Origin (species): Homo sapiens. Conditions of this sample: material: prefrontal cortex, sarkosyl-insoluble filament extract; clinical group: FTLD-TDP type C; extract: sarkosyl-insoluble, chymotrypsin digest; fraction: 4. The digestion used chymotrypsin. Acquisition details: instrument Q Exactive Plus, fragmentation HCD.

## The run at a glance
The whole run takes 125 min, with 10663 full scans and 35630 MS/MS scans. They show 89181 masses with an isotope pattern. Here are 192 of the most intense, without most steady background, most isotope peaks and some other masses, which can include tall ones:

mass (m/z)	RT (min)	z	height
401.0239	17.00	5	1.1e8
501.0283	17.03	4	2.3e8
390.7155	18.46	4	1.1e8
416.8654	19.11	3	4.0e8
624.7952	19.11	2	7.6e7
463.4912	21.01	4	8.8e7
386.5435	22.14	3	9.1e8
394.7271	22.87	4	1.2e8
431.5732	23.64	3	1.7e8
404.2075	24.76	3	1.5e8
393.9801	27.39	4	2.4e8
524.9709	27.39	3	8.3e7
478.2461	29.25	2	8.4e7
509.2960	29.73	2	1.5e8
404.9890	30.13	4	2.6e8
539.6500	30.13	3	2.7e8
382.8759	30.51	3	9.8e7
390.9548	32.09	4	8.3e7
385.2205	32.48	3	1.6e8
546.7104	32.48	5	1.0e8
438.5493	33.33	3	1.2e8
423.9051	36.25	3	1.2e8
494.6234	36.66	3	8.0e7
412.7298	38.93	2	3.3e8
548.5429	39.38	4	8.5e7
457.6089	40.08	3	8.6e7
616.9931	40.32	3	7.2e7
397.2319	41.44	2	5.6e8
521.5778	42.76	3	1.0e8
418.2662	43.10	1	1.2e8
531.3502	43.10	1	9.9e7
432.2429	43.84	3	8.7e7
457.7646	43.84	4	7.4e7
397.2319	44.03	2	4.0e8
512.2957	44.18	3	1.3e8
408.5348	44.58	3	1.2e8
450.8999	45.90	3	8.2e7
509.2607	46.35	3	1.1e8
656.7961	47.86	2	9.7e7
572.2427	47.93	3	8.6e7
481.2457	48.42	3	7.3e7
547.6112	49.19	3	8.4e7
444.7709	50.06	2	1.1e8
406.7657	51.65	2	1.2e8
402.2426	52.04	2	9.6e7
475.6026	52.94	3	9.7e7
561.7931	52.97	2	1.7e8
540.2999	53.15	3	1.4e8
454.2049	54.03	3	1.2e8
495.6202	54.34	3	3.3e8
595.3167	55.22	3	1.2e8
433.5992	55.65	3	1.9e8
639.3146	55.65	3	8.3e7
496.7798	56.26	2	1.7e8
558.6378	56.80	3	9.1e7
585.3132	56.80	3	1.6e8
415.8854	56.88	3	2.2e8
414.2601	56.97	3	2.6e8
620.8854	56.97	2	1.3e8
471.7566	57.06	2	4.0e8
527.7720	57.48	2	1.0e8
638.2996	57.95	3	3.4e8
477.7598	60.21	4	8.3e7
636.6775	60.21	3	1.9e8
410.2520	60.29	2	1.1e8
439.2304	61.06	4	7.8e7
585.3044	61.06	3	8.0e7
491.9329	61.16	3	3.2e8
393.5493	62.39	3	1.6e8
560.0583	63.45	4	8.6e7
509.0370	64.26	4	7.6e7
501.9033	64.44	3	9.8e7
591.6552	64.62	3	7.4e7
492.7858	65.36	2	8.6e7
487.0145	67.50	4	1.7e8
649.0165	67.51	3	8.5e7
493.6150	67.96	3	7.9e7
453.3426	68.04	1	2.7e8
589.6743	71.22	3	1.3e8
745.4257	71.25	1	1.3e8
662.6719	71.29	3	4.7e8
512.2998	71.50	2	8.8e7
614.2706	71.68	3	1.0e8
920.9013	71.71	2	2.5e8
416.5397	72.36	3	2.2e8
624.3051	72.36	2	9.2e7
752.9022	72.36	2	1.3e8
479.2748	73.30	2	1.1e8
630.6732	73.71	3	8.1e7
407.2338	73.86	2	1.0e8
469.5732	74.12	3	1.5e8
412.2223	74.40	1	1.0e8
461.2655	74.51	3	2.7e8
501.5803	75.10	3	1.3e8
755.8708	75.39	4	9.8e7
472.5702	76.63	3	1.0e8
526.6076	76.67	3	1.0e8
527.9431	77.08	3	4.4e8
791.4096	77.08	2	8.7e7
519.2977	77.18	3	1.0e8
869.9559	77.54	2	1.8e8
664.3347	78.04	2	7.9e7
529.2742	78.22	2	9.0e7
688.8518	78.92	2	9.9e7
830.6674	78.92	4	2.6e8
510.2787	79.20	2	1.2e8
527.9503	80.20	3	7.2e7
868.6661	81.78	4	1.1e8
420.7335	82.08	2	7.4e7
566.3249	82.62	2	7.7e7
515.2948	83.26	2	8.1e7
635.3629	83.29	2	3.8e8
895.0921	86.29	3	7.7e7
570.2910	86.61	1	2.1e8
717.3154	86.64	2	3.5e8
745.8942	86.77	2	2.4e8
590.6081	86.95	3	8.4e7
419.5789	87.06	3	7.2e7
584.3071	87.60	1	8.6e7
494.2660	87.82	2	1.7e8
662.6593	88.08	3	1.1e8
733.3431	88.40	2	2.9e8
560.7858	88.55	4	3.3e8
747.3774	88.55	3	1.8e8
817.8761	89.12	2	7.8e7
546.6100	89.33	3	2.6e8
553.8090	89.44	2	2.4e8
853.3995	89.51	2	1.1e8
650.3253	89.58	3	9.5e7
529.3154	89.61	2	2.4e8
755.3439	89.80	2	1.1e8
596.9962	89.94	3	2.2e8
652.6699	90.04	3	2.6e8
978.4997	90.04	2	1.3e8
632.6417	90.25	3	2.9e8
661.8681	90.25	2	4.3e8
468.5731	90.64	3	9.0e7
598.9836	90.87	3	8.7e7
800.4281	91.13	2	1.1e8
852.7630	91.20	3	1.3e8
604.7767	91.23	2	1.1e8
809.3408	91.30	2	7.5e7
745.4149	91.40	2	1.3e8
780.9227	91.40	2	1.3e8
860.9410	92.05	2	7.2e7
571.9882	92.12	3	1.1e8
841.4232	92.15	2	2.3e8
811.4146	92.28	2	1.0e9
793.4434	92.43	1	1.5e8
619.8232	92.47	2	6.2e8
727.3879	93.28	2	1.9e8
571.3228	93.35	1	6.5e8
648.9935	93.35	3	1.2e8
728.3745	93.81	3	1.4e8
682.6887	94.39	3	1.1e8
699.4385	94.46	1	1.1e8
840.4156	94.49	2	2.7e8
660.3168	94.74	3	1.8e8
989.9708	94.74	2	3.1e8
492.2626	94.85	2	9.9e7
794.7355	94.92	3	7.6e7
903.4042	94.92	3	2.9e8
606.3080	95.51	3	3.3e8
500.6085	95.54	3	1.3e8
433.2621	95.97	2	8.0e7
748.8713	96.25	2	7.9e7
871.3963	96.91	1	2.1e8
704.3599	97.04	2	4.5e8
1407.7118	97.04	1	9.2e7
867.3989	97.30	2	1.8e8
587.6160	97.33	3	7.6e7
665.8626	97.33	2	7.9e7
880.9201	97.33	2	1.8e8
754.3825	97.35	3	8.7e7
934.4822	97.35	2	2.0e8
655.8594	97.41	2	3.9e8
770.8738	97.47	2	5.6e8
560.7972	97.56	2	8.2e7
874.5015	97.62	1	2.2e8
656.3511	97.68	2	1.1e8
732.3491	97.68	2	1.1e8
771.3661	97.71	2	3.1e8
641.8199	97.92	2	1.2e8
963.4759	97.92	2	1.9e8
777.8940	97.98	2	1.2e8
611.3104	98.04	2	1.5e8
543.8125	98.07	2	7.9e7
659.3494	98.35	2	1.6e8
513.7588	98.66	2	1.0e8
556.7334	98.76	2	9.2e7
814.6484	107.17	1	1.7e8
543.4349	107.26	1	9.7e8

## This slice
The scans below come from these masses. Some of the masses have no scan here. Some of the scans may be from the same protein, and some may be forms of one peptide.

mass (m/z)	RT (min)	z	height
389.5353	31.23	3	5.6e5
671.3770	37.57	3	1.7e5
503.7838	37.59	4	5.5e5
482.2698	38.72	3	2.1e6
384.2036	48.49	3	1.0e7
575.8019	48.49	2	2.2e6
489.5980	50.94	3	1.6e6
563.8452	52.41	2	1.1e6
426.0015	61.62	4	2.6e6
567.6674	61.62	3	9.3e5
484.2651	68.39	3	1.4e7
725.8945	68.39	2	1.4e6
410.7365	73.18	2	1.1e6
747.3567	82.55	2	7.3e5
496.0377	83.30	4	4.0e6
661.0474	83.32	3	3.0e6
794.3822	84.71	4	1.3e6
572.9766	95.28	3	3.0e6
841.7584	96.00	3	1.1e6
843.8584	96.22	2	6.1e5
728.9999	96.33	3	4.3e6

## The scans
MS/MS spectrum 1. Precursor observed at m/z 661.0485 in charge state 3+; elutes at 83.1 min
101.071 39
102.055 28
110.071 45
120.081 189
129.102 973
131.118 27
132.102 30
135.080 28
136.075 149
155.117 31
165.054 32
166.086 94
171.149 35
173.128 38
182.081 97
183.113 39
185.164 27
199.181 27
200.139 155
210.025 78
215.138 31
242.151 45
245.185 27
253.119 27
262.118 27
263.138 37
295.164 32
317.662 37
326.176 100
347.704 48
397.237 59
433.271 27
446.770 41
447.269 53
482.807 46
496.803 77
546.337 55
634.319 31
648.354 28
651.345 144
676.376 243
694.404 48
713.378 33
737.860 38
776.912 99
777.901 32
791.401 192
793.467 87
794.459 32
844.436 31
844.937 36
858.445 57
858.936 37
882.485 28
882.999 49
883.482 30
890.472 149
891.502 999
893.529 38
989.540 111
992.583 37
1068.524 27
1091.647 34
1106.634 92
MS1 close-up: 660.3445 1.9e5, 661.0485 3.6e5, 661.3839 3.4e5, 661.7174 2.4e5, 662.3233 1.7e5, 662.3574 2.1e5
Marked peaks:
ion	m/z
y1	166.086
y2	263.138
y6	676.376
y7	791.401
y8	890.472
y9	989.540
y16++	891.502
b2	200.139
b7	794.459
b8	893.529
b8++	447.269
b9++	496.803
b10++	546.337
b2-NH3	183.113
immonium F	120.081
Sequences that fit:
#1 AKPNIRNVVVVDGVRTPF | 0.99
Source protein: Trifunctional enzyme subunit beta, mitochondrial (HADHB, P55084)

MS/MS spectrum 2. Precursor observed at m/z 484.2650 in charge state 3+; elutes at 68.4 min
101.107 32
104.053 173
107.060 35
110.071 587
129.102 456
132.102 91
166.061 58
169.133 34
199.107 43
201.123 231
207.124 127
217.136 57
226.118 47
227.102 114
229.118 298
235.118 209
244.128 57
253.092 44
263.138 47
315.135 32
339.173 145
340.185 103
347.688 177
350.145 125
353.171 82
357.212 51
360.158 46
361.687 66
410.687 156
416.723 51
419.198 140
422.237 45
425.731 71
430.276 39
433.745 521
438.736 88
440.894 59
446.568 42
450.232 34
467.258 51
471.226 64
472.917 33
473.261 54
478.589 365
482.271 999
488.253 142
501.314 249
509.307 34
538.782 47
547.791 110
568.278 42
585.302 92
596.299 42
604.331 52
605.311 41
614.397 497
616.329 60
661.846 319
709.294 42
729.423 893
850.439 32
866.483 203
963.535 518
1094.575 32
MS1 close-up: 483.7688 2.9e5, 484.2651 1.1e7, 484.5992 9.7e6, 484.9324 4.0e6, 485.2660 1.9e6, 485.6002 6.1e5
Marked peaks:
ion	m/z
y1	132.102
y4	430.276
y5	501.314
y6	614.397
y7	729.423
y8	866.483
y8++	433.745
y9	963.535
y9++	482.271
y10	1094.575
y10++	547.791
y11++	604.331
y12++	661.846
b2	244.128
b3	357.212
b4	488.253
b5	585.302
b6++	361.687
b7++	419.198
y9-H2O++	473.261
y10-H2O++	538.782
b2-H2O	226.118
b2-NH3	227.102
b3-NH3	340.185
b4-NH3	471.226
b5-NH3	568.278
b6-NH3++	353.171
b7-NH3++	410.687
a1	101.107
p-NH3+++	478.589
DL-CO internal	201.123
PH-CO internal	207.124
DL internal	229.118
PH internal	235.118
HD internal	253.092
PHD internal	350.145
DLM internal	360.158
immonium M	104.053
immonium H	110.071
Sequences that fit:
#1 KDLMPHDLARAAL | 0.99
Source protein: Trifunctional enzyme subunit beta, mitochondrial (HADHB, P55084)

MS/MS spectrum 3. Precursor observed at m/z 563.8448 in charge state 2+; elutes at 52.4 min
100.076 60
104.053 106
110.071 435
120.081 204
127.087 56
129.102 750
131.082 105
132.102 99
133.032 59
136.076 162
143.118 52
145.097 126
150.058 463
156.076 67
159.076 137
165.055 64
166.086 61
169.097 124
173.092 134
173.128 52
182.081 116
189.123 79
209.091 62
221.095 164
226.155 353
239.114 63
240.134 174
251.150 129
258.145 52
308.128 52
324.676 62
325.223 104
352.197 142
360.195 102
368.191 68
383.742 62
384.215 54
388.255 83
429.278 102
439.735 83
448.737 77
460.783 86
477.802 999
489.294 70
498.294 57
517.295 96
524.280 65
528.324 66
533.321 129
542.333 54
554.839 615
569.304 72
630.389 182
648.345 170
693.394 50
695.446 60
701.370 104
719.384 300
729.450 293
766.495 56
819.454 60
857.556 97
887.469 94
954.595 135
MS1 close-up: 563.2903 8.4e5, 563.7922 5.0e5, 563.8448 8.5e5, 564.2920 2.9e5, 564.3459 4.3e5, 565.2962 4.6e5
Marked peaks:
ion	m/z
y1	132.102
y2	189.123
y4	388.255
y5	517.295
y6	630.389
y7	729.450
y8	857.556
y8++	429.278
y9	954.595
y9++	477.802
y10++	528.324
b2	173.092
b10++	498.294
b9-H2O++	460.783
b10-H2O++	489.294
a2	145.097
p-H2O++	554.839
PKV internal	325.223
PKVLEK internal	695.446
Sequences that fit:
#1 ATPKVLEKAGL | 0.99
Source protein: Trifunctional enzyme subunit beta, mitochondrial (HADHB, P55084)

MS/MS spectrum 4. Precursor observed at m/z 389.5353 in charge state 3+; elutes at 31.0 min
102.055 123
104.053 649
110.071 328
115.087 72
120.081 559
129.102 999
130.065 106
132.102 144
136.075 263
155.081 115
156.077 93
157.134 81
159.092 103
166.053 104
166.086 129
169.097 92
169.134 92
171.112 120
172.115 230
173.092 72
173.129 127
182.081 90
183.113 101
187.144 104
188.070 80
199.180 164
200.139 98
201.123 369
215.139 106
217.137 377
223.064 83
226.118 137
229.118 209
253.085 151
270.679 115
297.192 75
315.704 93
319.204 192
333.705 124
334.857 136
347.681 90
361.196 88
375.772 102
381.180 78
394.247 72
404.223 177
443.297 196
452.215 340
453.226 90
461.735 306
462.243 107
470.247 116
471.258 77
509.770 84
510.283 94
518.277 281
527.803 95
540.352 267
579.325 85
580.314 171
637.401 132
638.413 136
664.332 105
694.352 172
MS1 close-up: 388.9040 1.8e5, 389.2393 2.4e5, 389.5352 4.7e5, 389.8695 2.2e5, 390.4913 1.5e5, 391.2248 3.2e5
Marked peaks:
ion	m/z
y1	166.053
y2	253.085
y3	381.180
y4	452.215
y5	580.314
y6	694.352
y6++	347.681
y7++	404.223
y8++	461.735
y9++	518.277
y1-CH4SO	102.055
y8-NH3++	453.226
y9-NH3++	509.770
a2	217.137
DLNK internal	471.258
immonium M	104.053
Sequences that fit:
#1 MLDLNKAKSM[+15.9949] | 0.99
Source protein: Trifunctional enzyme subunit beta, mitochondrial (HADHB, P55084)

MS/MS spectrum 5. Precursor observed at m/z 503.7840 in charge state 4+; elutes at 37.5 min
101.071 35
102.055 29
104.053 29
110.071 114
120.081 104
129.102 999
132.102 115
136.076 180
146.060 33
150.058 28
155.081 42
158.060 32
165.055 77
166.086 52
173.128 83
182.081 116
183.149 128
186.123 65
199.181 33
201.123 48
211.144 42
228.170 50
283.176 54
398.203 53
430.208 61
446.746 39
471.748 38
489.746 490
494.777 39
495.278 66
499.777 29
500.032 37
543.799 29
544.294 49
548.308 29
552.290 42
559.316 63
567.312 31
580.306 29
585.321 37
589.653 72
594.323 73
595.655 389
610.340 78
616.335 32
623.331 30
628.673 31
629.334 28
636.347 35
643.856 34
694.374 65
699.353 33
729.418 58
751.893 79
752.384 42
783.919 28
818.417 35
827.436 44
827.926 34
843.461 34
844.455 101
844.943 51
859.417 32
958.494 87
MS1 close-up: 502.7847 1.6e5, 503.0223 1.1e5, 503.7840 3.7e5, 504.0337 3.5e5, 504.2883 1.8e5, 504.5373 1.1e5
Marked peaks:
ion	m/z
y1	132.102
y5	559.316
y7	729.418
y8	843.461
y9	958.494
y10++	543.799
y11++	594.323
y12++	643.856
y13++	694.374
y14++	751.893
y15+++	544.294
y16++	844.455
y17+++	595.655
y18+++	628.673
b2	228.170
b11++	585.321
y2-H2O	201.123
b2-NH3	211.144
PGK internal	283.176
PGKD internal	398.203
Sequences that fit:
#1 KVPGKDTVTKDNGIRPSSL | 0.99
Source protein: Trifunctional enzyme subunit beta, mitochondrial (HADHB, P55084)

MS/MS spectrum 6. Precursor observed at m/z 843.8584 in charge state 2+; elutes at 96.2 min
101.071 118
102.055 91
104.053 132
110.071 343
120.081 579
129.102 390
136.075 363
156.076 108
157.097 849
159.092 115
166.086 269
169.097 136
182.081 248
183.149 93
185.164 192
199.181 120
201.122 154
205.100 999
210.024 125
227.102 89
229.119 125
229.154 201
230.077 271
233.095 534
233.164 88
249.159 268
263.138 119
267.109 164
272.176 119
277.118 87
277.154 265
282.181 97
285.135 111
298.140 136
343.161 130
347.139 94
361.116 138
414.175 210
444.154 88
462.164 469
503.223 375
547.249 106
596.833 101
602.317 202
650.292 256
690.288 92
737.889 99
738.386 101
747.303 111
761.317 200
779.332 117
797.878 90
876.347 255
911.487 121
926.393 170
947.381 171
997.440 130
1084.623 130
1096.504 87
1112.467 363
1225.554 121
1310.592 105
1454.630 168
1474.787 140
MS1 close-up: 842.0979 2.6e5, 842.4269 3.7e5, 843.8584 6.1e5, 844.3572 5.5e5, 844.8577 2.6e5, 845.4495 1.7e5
Marked peaks:
ion	m/z
y1	166.086
y4	503.223
y5	650.292
y6	779.332
y7	926.393
y8	997.440
y9	1112.467
y10	1225.554
y12	1454.630
b2	233.095
b3	347.139
b4	462.164
b7	761.317
b4-H2O	444.154
a2	205.100
DI-CO internal	201.122
DI internal	229.119
ND internal	230.077
HE internal	267.109
FE internal	277.118
FH internal	285.135
NDI internal	343.161
MND internal	361.116
EFH internal	414.175
immonium E	102.055
immonium M	104.053
immonium H	110.071
immonium F	120.081
Sequences that fit:
#1 TMNDIDAFEFHEAF | 0.99
Source protein: Trifunctional enzyme subunit beta, mitochondrial (HADHB, P55084)

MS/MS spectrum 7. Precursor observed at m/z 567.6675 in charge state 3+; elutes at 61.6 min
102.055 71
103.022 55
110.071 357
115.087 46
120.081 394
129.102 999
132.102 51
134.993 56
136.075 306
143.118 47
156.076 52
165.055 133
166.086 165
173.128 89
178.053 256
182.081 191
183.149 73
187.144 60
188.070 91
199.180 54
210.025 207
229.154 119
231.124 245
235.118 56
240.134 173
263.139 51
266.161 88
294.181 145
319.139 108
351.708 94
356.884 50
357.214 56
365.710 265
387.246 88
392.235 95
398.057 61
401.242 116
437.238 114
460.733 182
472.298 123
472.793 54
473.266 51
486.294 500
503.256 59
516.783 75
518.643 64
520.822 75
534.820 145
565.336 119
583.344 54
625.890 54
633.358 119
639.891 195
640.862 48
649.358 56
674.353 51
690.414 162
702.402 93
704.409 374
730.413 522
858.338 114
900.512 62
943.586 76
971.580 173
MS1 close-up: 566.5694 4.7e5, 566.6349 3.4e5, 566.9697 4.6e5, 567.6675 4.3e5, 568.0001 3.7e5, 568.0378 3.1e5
Marked peaks:
ion	m/z
y1	166.086
y2	294.181
y5	633.358
y6	730.413
y6++	365.710
y8	900.512
b4	473.266
b6	702.402
b6++	351.708
b7++	401.242
b9	971.580
b9++	486.294
b10++	534.820
b11++	583.344
b12++	639.891
b13++	704.409
b7-H2O++	392.235
a9	943.586
PPLE internal	437.238
PPLEK internal	565.336
immonium E	102.055
immonium F	120.081
Sequences that fit:
#1 MGRKTKVGLPPLEKF | 0.99
Source protein: Trifunctional enzyme subunit beta, mitochondrial (HADHB, P55084)

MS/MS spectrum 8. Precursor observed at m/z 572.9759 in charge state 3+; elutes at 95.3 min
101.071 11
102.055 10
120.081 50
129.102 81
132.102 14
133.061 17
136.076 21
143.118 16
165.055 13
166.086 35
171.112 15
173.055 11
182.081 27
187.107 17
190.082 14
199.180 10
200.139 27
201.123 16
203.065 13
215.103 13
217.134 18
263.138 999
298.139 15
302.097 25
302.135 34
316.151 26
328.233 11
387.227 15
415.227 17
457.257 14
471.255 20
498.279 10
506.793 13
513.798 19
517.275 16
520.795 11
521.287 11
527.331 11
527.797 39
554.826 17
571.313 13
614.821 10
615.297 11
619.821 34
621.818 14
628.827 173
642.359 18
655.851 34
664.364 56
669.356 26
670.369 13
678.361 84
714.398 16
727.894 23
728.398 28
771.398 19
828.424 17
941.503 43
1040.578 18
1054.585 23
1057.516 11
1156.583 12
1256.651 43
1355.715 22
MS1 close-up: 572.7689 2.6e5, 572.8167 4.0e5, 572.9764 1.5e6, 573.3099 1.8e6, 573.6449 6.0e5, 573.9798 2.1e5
Marked peaks:
ion	m/z
y1	166.086
y2	263.138
b2	200.139
b3	328.233
b5	527.331
b6	642.359
b7	771.398
b8	828.424
b9	941.503
b9++	471.255
b10	1054.585
b10++	527.797
b11++	571.313
b12	1256.651
b12++	628.827
b13	1355.715
b13++	678.361
b14++	727.894
b12-H2O++	619.821
b13-H2O++	669.356
GL-CO internal	143.118
GL internal	171.112
DV-CO internal	187.107
LS internal	201.123
SD internal	203.065
DV internal	215.103
LSD-H2O internal	298.139
DEG internal	302.097
SDV internal	302.135
LSD internal	316.151
immonium Q	101.071
immonium E	102.055
immonium F	120.081
b14++ isotope	728.398
Sequences that fit:
#1 AKKAQDEGLLSDVVPF | 0.99
Source protein: Trifunctional enzyme subunit beta, mitochondrial (HADHB, P55084)

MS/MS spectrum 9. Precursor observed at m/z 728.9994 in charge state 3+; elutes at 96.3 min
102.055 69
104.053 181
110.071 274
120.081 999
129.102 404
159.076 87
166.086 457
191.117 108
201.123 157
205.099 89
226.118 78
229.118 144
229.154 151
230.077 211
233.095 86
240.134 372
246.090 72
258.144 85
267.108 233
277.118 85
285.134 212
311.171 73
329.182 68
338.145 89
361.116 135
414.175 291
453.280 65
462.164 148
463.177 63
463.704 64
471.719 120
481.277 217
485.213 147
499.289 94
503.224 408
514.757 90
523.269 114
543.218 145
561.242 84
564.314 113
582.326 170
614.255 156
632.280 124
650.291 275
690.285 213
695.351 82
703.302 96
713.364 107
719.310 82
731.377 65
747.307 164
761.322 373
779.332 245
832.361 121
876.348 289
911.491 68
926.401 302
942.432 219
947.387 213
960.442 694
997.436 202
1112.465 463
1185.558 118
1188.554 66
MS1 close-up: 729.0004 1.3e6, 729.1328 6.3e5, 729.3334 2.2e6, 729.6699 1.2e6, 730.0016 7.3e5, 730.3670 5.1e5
Compared with scan 6, this peptide measures about 498.27 Da heavier. The peaks in common include that scan's y1, y4, y5, y6, y7, y8 and y9. Shifted by that mass: that scan's b2 to 731.377 (b7 here), b4 to 960.442 (b9 here).
Marked peaks:
ion	m/z
y1	166.086
y4	503.224
y5	650.291
y6	779.332
y7	926.401
y7++	463.704
y8	997.436
y9	1112.465
b2	258.144
b3	329.182
b5	499.289
b7	731.377
b9	960.442
b11	1188.554
y4-H2O	485.213
y5-H2O	632.280
y6-H2O	761.322
b2-H2O	240.134
b3-H2O	311.171
b5-H2O	481.277
b6-H2O	582.326
b7-H2O	713.364
b9-H2O	942.432
b9-H2O++	471.719
a1	102.055
DI-CO internal	201.123
TM-CO internal	205.099
DI internal	229.118
ND internal	230.077
TM internal	233.095
MN internal	246.090
HE internal	267.108
FE internal	277.118
FH internal	285.134
HEA internal	338.145
MND internal	361.116
EFH internal	414.175
TMND internal	462.164
EFHE internal	543.218
FEFH internal	561.242
immonium M	104.053
immonium H	110.071
immonium F	120.081
Sequences that fit:
#1 EKAGLTMNDIDAFEFHEAF | 0.99
Source protein: Trifunctional enzyme subunit beta, mitochondrial (HADHB, P55084)

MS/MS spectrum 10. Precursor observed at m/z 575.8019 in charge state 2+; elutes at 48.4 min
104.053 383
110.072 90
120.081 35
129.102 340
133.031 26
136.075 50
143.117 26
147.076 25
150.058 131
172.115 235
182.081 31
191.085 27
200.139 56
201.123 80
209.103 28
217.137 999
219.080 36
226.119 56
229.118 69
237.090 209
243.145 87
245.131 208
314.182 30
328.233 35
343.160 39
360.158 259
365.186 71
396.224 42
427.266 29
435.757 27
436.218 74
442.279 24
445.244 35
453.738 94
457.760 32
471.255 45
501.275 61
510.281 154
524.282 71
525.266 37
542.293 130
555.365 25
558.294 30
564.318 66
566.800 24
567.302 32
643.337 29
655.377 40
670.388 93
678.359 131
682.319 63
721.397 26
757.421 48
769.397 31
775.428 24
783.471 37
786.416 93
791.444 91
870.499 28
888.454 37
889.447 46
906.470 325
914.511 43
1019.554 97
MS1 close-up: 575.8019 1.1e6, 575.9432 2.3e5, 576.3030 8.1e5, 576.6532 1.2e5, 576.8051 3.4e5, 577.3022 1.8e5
Compared with scan 4, this peptide measures about 15.99 Da lighter. Moved by the same mass: scan 4's y1 to 150.058, y2 to 237.090, y3 to 365.186, y4 to 436.218, y5 to 564.318.
Marked peaks:
ion	m/z
y1	150.058
y2	237.090
y3	365.186
y4	436.218
y5	564.318
y6	678.359
y7	791.444
y7++	396.224
y8	906.470
y8++	453.738
y9	1019.554
y9++	510.281
b2	245.131
b3	360.158
b7	786.416
b8	914.511
b8++	457.760
b9++	501.275
y2-H2O	219.080
y8-H2O	888.454
y8-NH3	889.447
b7-NH3	769.397
a2	217.137
p-H2O++	566.800
KA internal	200.139
LD-CO internal	201.123
LD internal	229.118
NK internal	243.145
NKA internal	314.182
KAK internal	328.233
DLN internal	343.160
LNKA internal	427.266
NKAK internal	442.279
DLNK internal	471.255
immonium M	104.053
p-H2O++ isotope	567.302
Sequences that fit:
#1 MLDLNKAKSM | 0.99
Source protein: Trifunctional enzyme subunit beta, mitochondrial (HADHB, P55084)

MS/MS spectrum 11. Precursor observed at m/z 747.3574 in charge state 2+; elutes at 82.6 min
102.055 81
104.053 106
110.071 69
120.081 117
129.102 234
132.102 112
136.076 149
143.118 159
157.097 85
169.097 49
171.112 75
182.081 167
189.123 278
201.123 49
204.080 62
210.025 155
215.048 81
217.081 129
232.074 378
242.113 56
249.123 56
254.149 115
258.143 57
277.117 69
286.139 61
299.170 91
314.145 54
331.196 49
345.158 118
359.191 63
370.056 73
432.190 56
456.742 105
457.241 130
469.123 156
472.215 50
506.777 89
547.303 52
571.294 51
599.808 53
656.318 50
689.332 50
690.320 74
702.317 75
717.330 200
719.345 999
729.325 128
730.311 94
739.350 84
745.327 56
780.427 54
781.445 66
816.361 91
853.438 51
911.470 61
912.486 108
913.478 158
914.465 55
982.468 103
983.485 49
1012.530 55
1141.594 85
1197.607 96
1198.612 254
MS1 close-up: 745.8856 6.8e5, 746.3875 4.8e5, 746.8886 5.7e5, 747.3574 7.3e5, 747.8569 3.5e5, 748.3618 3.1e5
Marked peaks:
ion	m/z
y1	132.102
y2	189.123
y6	547.303
b2	232.074
b3	345.158
b4	432.190
b7	745.327
b8	816.361
y2-H2O	171.112
a2	204.080
a7	717.330
immonium M	104.053
Sequences that fit:
#1 AC[+57.0215]ISANQAMTTGVGL | 0.99
Source protein: Trifunctional enzyme subunit beta, mitochondrial (HADHB, P55084)

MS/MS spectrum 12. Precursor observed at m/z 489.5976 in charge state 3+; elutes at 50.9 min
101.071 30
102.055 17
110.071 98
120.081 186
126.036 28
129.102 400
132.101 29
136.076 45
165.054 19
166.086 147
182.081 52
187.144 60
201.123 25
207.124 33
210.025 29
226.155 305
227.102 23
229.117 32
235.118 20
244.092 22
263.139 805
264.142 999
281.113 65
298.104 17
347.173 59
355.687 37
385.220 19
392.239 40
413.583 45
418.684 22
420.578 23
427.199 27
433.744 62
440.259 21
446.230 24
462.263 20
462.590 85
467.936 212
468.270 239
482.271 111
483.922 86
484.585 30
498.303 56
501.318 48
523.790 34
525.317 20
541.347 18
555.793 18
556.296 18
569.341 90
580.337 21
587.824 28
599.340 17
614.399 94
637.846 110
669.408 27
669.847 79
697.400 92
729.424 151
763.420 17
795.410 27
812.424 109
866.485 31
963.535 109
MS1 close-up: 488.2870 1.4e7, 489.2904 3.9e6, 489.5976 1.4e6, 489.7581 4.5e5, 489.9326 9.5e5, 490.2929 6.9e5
Relative to scan 2, the neutral mass is about 16.00 Da heavier. Recurring here: that scan's y1, y5, y6, y7, y8, y8++, y9 and y9++. Shifted by that mass, divided by the ion's charge: that scan's b7++ to 427.199, y10++ to 555.793, y12++ to 669.847.
Marked peaks:
ion	m/z
y1	132.101
y5	501.318
y6	614.399
y7	729.424
y8	866.485
y8++	433.744
y9	963.535
y9++	482.271
y10++	555.793
y12++	669.847
b7++	427.199
y10-CH4SO++	523.790
y12-CH4SO++	637.846
b2-NH3	227.102
b7-NH3++	418.684
p-NH3+++	483.922
immonium H	110.071
y10++ isotope	556.296
Sequences that fit:
#1 KDLM[+15.9949]PHDLARAAL | 0.99
Source protein: Trifunctional enzyme subunit beta, mitochondrial (HADHB, P55084)

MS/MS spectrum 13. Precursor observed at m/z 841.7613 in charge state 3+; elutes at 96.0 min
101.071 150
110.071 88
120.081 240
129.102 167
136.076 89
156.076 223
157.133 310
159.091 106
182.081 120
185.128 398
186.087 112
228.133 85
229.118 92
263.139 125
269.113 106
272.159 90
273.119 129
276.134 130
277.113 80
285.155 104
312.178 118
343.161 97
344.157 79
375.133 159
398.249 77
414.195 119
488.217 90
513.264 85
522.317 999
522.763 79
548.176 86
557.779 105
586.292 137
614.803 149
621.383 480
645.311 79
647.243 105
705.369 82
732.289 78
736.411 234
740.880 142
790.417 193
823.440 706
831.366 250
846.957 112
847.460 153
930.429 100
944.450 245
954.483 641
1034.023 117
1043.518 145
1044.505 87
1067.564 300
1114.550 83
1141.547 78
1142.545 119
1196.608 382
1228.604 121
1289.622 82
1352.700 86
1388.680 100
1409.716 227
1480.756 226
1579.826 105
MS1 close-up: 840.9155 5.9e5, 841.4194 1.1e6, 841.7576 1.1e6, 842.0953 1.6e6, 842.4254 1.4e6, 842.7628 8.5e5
Marked peaks:
ion	m/z
y1	156.076
y2	312.178
y4	522.317
y5	621.383
y6	736.411
y7	823.440
y8	954.483
y9	1067.564
y10	1196.608
y12	1352.700
y13	1409.716
y13++	705.369
y14	1480.756
y14++	740.880
y15	1579.826
y15++	790.417
y16++	846.957
y19++	1034.023
b2	185.128
b3	272.159
b8	831.366
b9	944.450
b10	1043.518
b11	1114.550
b13	1228.604
a2	157.133
GQ internal	186.087
VAG internal	228.133
VE internal	229.118
SGQ internal	273.119
VAGG internal	285.155
GGVE internal	343.161
ASGQ internal	344.157
C[+57.0215]DV internal	375.133
C[+57.0215]DVI internal	488.217
immonium Q	101.071
immonium H	110.071
y16++ isotope	847.460
Sequences that fit:
#1 IASGQC[+57.0215]DVIVAGGVELMSDVPIRH | 0.99
Source protein: Trifunctional enzyme subunit beta, mitochondrial (HADHB, P55084)

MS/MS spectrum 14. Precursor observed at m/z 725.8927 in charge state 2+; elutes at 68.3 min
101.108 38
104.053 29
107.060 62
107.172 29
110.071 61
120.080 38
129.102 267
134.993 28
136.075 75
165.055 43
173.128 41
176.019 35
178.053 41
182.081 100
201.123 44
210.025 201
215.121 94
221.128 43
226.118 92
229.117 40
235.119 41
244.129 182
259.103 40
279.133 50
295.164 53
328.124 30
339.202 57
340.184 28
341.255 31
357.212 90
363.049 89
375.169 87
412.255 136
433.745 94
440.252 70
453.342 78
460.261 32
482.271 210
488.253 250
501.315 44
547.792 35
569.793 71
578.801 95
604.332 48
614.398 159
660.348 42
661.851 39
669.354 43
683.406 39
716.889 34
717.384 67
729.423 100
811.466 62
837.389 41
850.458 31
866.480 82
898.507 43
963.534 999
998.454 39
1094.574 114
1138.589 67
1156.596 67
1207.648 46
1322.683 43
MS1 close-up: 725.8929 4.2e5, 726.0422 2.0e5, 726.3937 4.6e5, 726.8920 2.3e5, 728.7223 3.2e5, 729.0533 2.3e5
The same neutral mass as scan 2, at another charge and at about the same time. Shared peaks include scan 2's y8, y8++, y9, y9++, y10, y10++, y11++ and y12++.
Marked peaks:
ion	m/z
y5	501.315
y6	614.398
y7	729.423
y8	866.480
y8++	433.745
y9	963.534
y9++	482.271
y10	1094.574
y10++	547.792
y11	1207.648
y11++	604.332
y12	1322.683
y12++	661.851
b2	244.129
b3	357.212
b4	488.253
b7	837.389
b12++	660.348
b2-H2O	226.118
b3-H2O	339.202
b3-NH3	340.184
a1	101.108
a4	460.261
p-H2O++	716.889
p-NH3++	717.384
DL-CO internal	201.123
DL internal	229.117
PH internal	235.119
immonium M	104.053
immonium H	110.071
Sequences that fit:
#1 KDLMPHDLARAAL | 0.99
Source protein: Trifunctional enzyme subunit beta, mitochondrial (HADHB, P55084)

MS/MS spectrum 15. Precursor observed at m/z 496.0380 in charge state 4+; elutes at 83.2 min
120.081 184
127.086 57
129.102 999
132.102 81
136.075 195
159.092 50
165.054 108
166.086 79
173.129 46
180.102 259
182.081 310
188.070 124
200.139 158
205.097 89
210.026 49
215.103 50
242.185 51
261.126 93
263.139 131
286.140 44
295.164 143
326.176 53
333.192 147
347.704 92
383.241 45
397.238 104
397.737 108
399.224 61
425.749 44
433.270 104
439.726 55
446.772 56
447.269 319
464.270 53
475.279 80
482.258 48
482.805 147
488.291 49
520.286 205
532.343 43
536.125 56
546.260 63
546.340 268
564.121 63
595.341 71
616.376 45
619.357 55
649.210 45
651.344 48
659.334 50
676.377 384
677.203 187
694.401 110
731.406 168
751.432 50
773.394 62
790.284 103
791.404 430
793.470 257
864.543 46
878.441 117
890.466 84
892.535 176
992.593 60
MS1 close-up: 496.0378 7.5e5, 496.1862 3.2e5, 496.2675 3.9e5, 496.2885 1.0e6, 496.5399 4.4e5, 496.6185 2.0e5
Same neutral mass as scan 1, in a different charge state and at about the same time. Shared peaks include scan 1's b2, b8++, b10++, y1, y2, y6, y7 and y8.
Marked peaks:
ion	m/z
y1	166.086
y2	263.139
y4	520.286
y5	619.357
y6	676.377
y7	791.404
y8	890.466
b2	200.139
b7++	397.737
b8++	447.269
b9	992.593
b10++	546.340
y7-H2O	773.394
b9-NH3++	488.291
PNIRNV internal	694.401
immonium F	120.081
Sequences that fit:
#1 AKPNIRNVVVVDGVRTPF | 0.99
Source protein: Trifunctional enzyme subunit beta, mitochondrial (HADHB, P55084)

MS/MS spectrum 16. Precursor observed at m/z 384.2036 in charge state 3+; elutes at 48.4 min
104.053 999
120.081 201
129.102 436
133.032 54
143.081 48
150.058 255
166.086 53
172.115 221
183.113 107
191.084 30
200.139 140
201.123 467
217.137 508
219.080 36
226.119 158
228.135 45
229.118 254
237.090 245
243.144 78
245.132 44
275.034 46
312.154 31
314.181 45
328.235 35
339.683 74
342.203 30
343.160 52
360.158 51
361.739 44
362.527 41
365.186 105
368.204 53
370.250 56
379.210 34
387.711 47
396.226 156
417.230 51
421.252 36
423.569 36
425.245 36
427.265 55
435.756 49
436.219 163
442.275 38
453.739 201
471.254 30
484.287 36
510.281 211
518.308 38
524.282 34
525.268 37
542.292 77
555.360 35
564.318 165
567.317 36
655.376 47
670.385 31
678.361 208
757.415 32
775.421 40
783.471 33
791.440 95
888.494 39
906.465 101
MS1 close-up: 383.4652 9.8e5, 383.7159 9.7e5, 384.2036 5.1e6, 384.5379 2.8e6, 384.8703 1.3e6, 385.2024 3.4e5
Same neutral mass as scan 10, at another charge and at about the same time. The peaks in common include scan 10's y4, y5, y6, y7, y7++, y8, y8++ and y9++.
Marked peaks:
ion	m/z
y1	150.058
y2	237.090
y3	365.186
y4	436.219
y5	564.318
y6	678.361
y6++	339.683
y7	791.440
y7++	396.226
y8	906.465
y8++	453.739
y9++	510.281
b2	245.132
b3	360.158
y2-H2O	219.080
y7-NH3++	387.711
a2	217.137
KA internal	200.139
LD-CO internal	201.123
LN internal	228.135
LD internal	229.118
NK internal	243.144
NKA internal	314.181
KAK internal	328.235
LDL internal	342.203
DLN internal	343.160
LNKA internal	427.265
NKAK internal	442.275
DLNK internal	471.254
immonium M	104.053
Sequences that fit:
#1 MLDLNKAKSM | 0.99
Source protein: Trifunctional enzyme subunit beta, mitochondrial (HADHB, P55084)

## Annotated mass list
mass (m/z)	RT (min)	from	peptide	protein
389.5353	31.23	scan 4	MLDLNKAKSM[+15.9949]	HADHB
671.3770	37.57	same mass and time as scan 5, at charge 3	KVPGKDTVTKDNGIRPSSL	HADHB
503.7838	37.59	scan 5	KVPGKDTVTKDNGIRPSSL	HADHB
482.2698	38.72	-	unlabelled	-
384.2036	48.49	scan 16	MLDLNKAKSM	HADHB
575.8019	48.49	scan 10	MLDLNKAKSM	HADHB
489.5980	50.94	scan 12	KDLM[+15.9949]PHDLARAAL	HADHB
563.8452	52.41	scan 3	ATPKVLEKAGL	HADHB
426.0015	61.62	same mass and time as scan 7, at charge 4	MGRKTKVGLPPLEKF	HADHB
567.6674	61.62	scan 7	MGRKTKVGLPPLEKF	HADHB
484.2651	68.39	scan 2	KDLMPHDLARAAL	HADHB
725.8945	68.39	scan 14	KDLMPHDLARAAL	HADHB
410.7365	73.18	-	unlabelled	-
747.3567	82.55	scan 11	AC[+57.0215]ISANQAMTTGVGL	HADHB
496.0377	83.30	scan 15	AKPNIRNVVVVDGVRTPF	HADHB
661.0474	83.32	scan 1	AKPNIRNVVVVDGVRTPF	HADHB
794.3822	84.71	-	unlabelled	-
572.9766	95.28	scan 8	AKKAQDEGLLSDVVPF	HADHB
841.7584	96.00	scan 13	IASGQC[+57.0215]DVIVAGGVELMSDVPIRH	HADHB
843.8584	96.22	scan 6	TMNDIDAFEFHEAF	HADHB
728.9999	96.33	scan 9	EKAGLTMNDIDAFEFHEAF	HADHB

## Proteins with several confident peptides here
- Scans 1, 2, 3, 4, 5, 6, 7, 8, 9, 10, 11, 12, 13, 14, 15 and 16: 11 peptides of Trifunctional enzyme subunit beta, mitochondrial (HADHB, P55084). These scans cover residues 47-64, 72-84, 137-175, 183-192, 252-286, 358-382 and 403-417 of its 474 residues.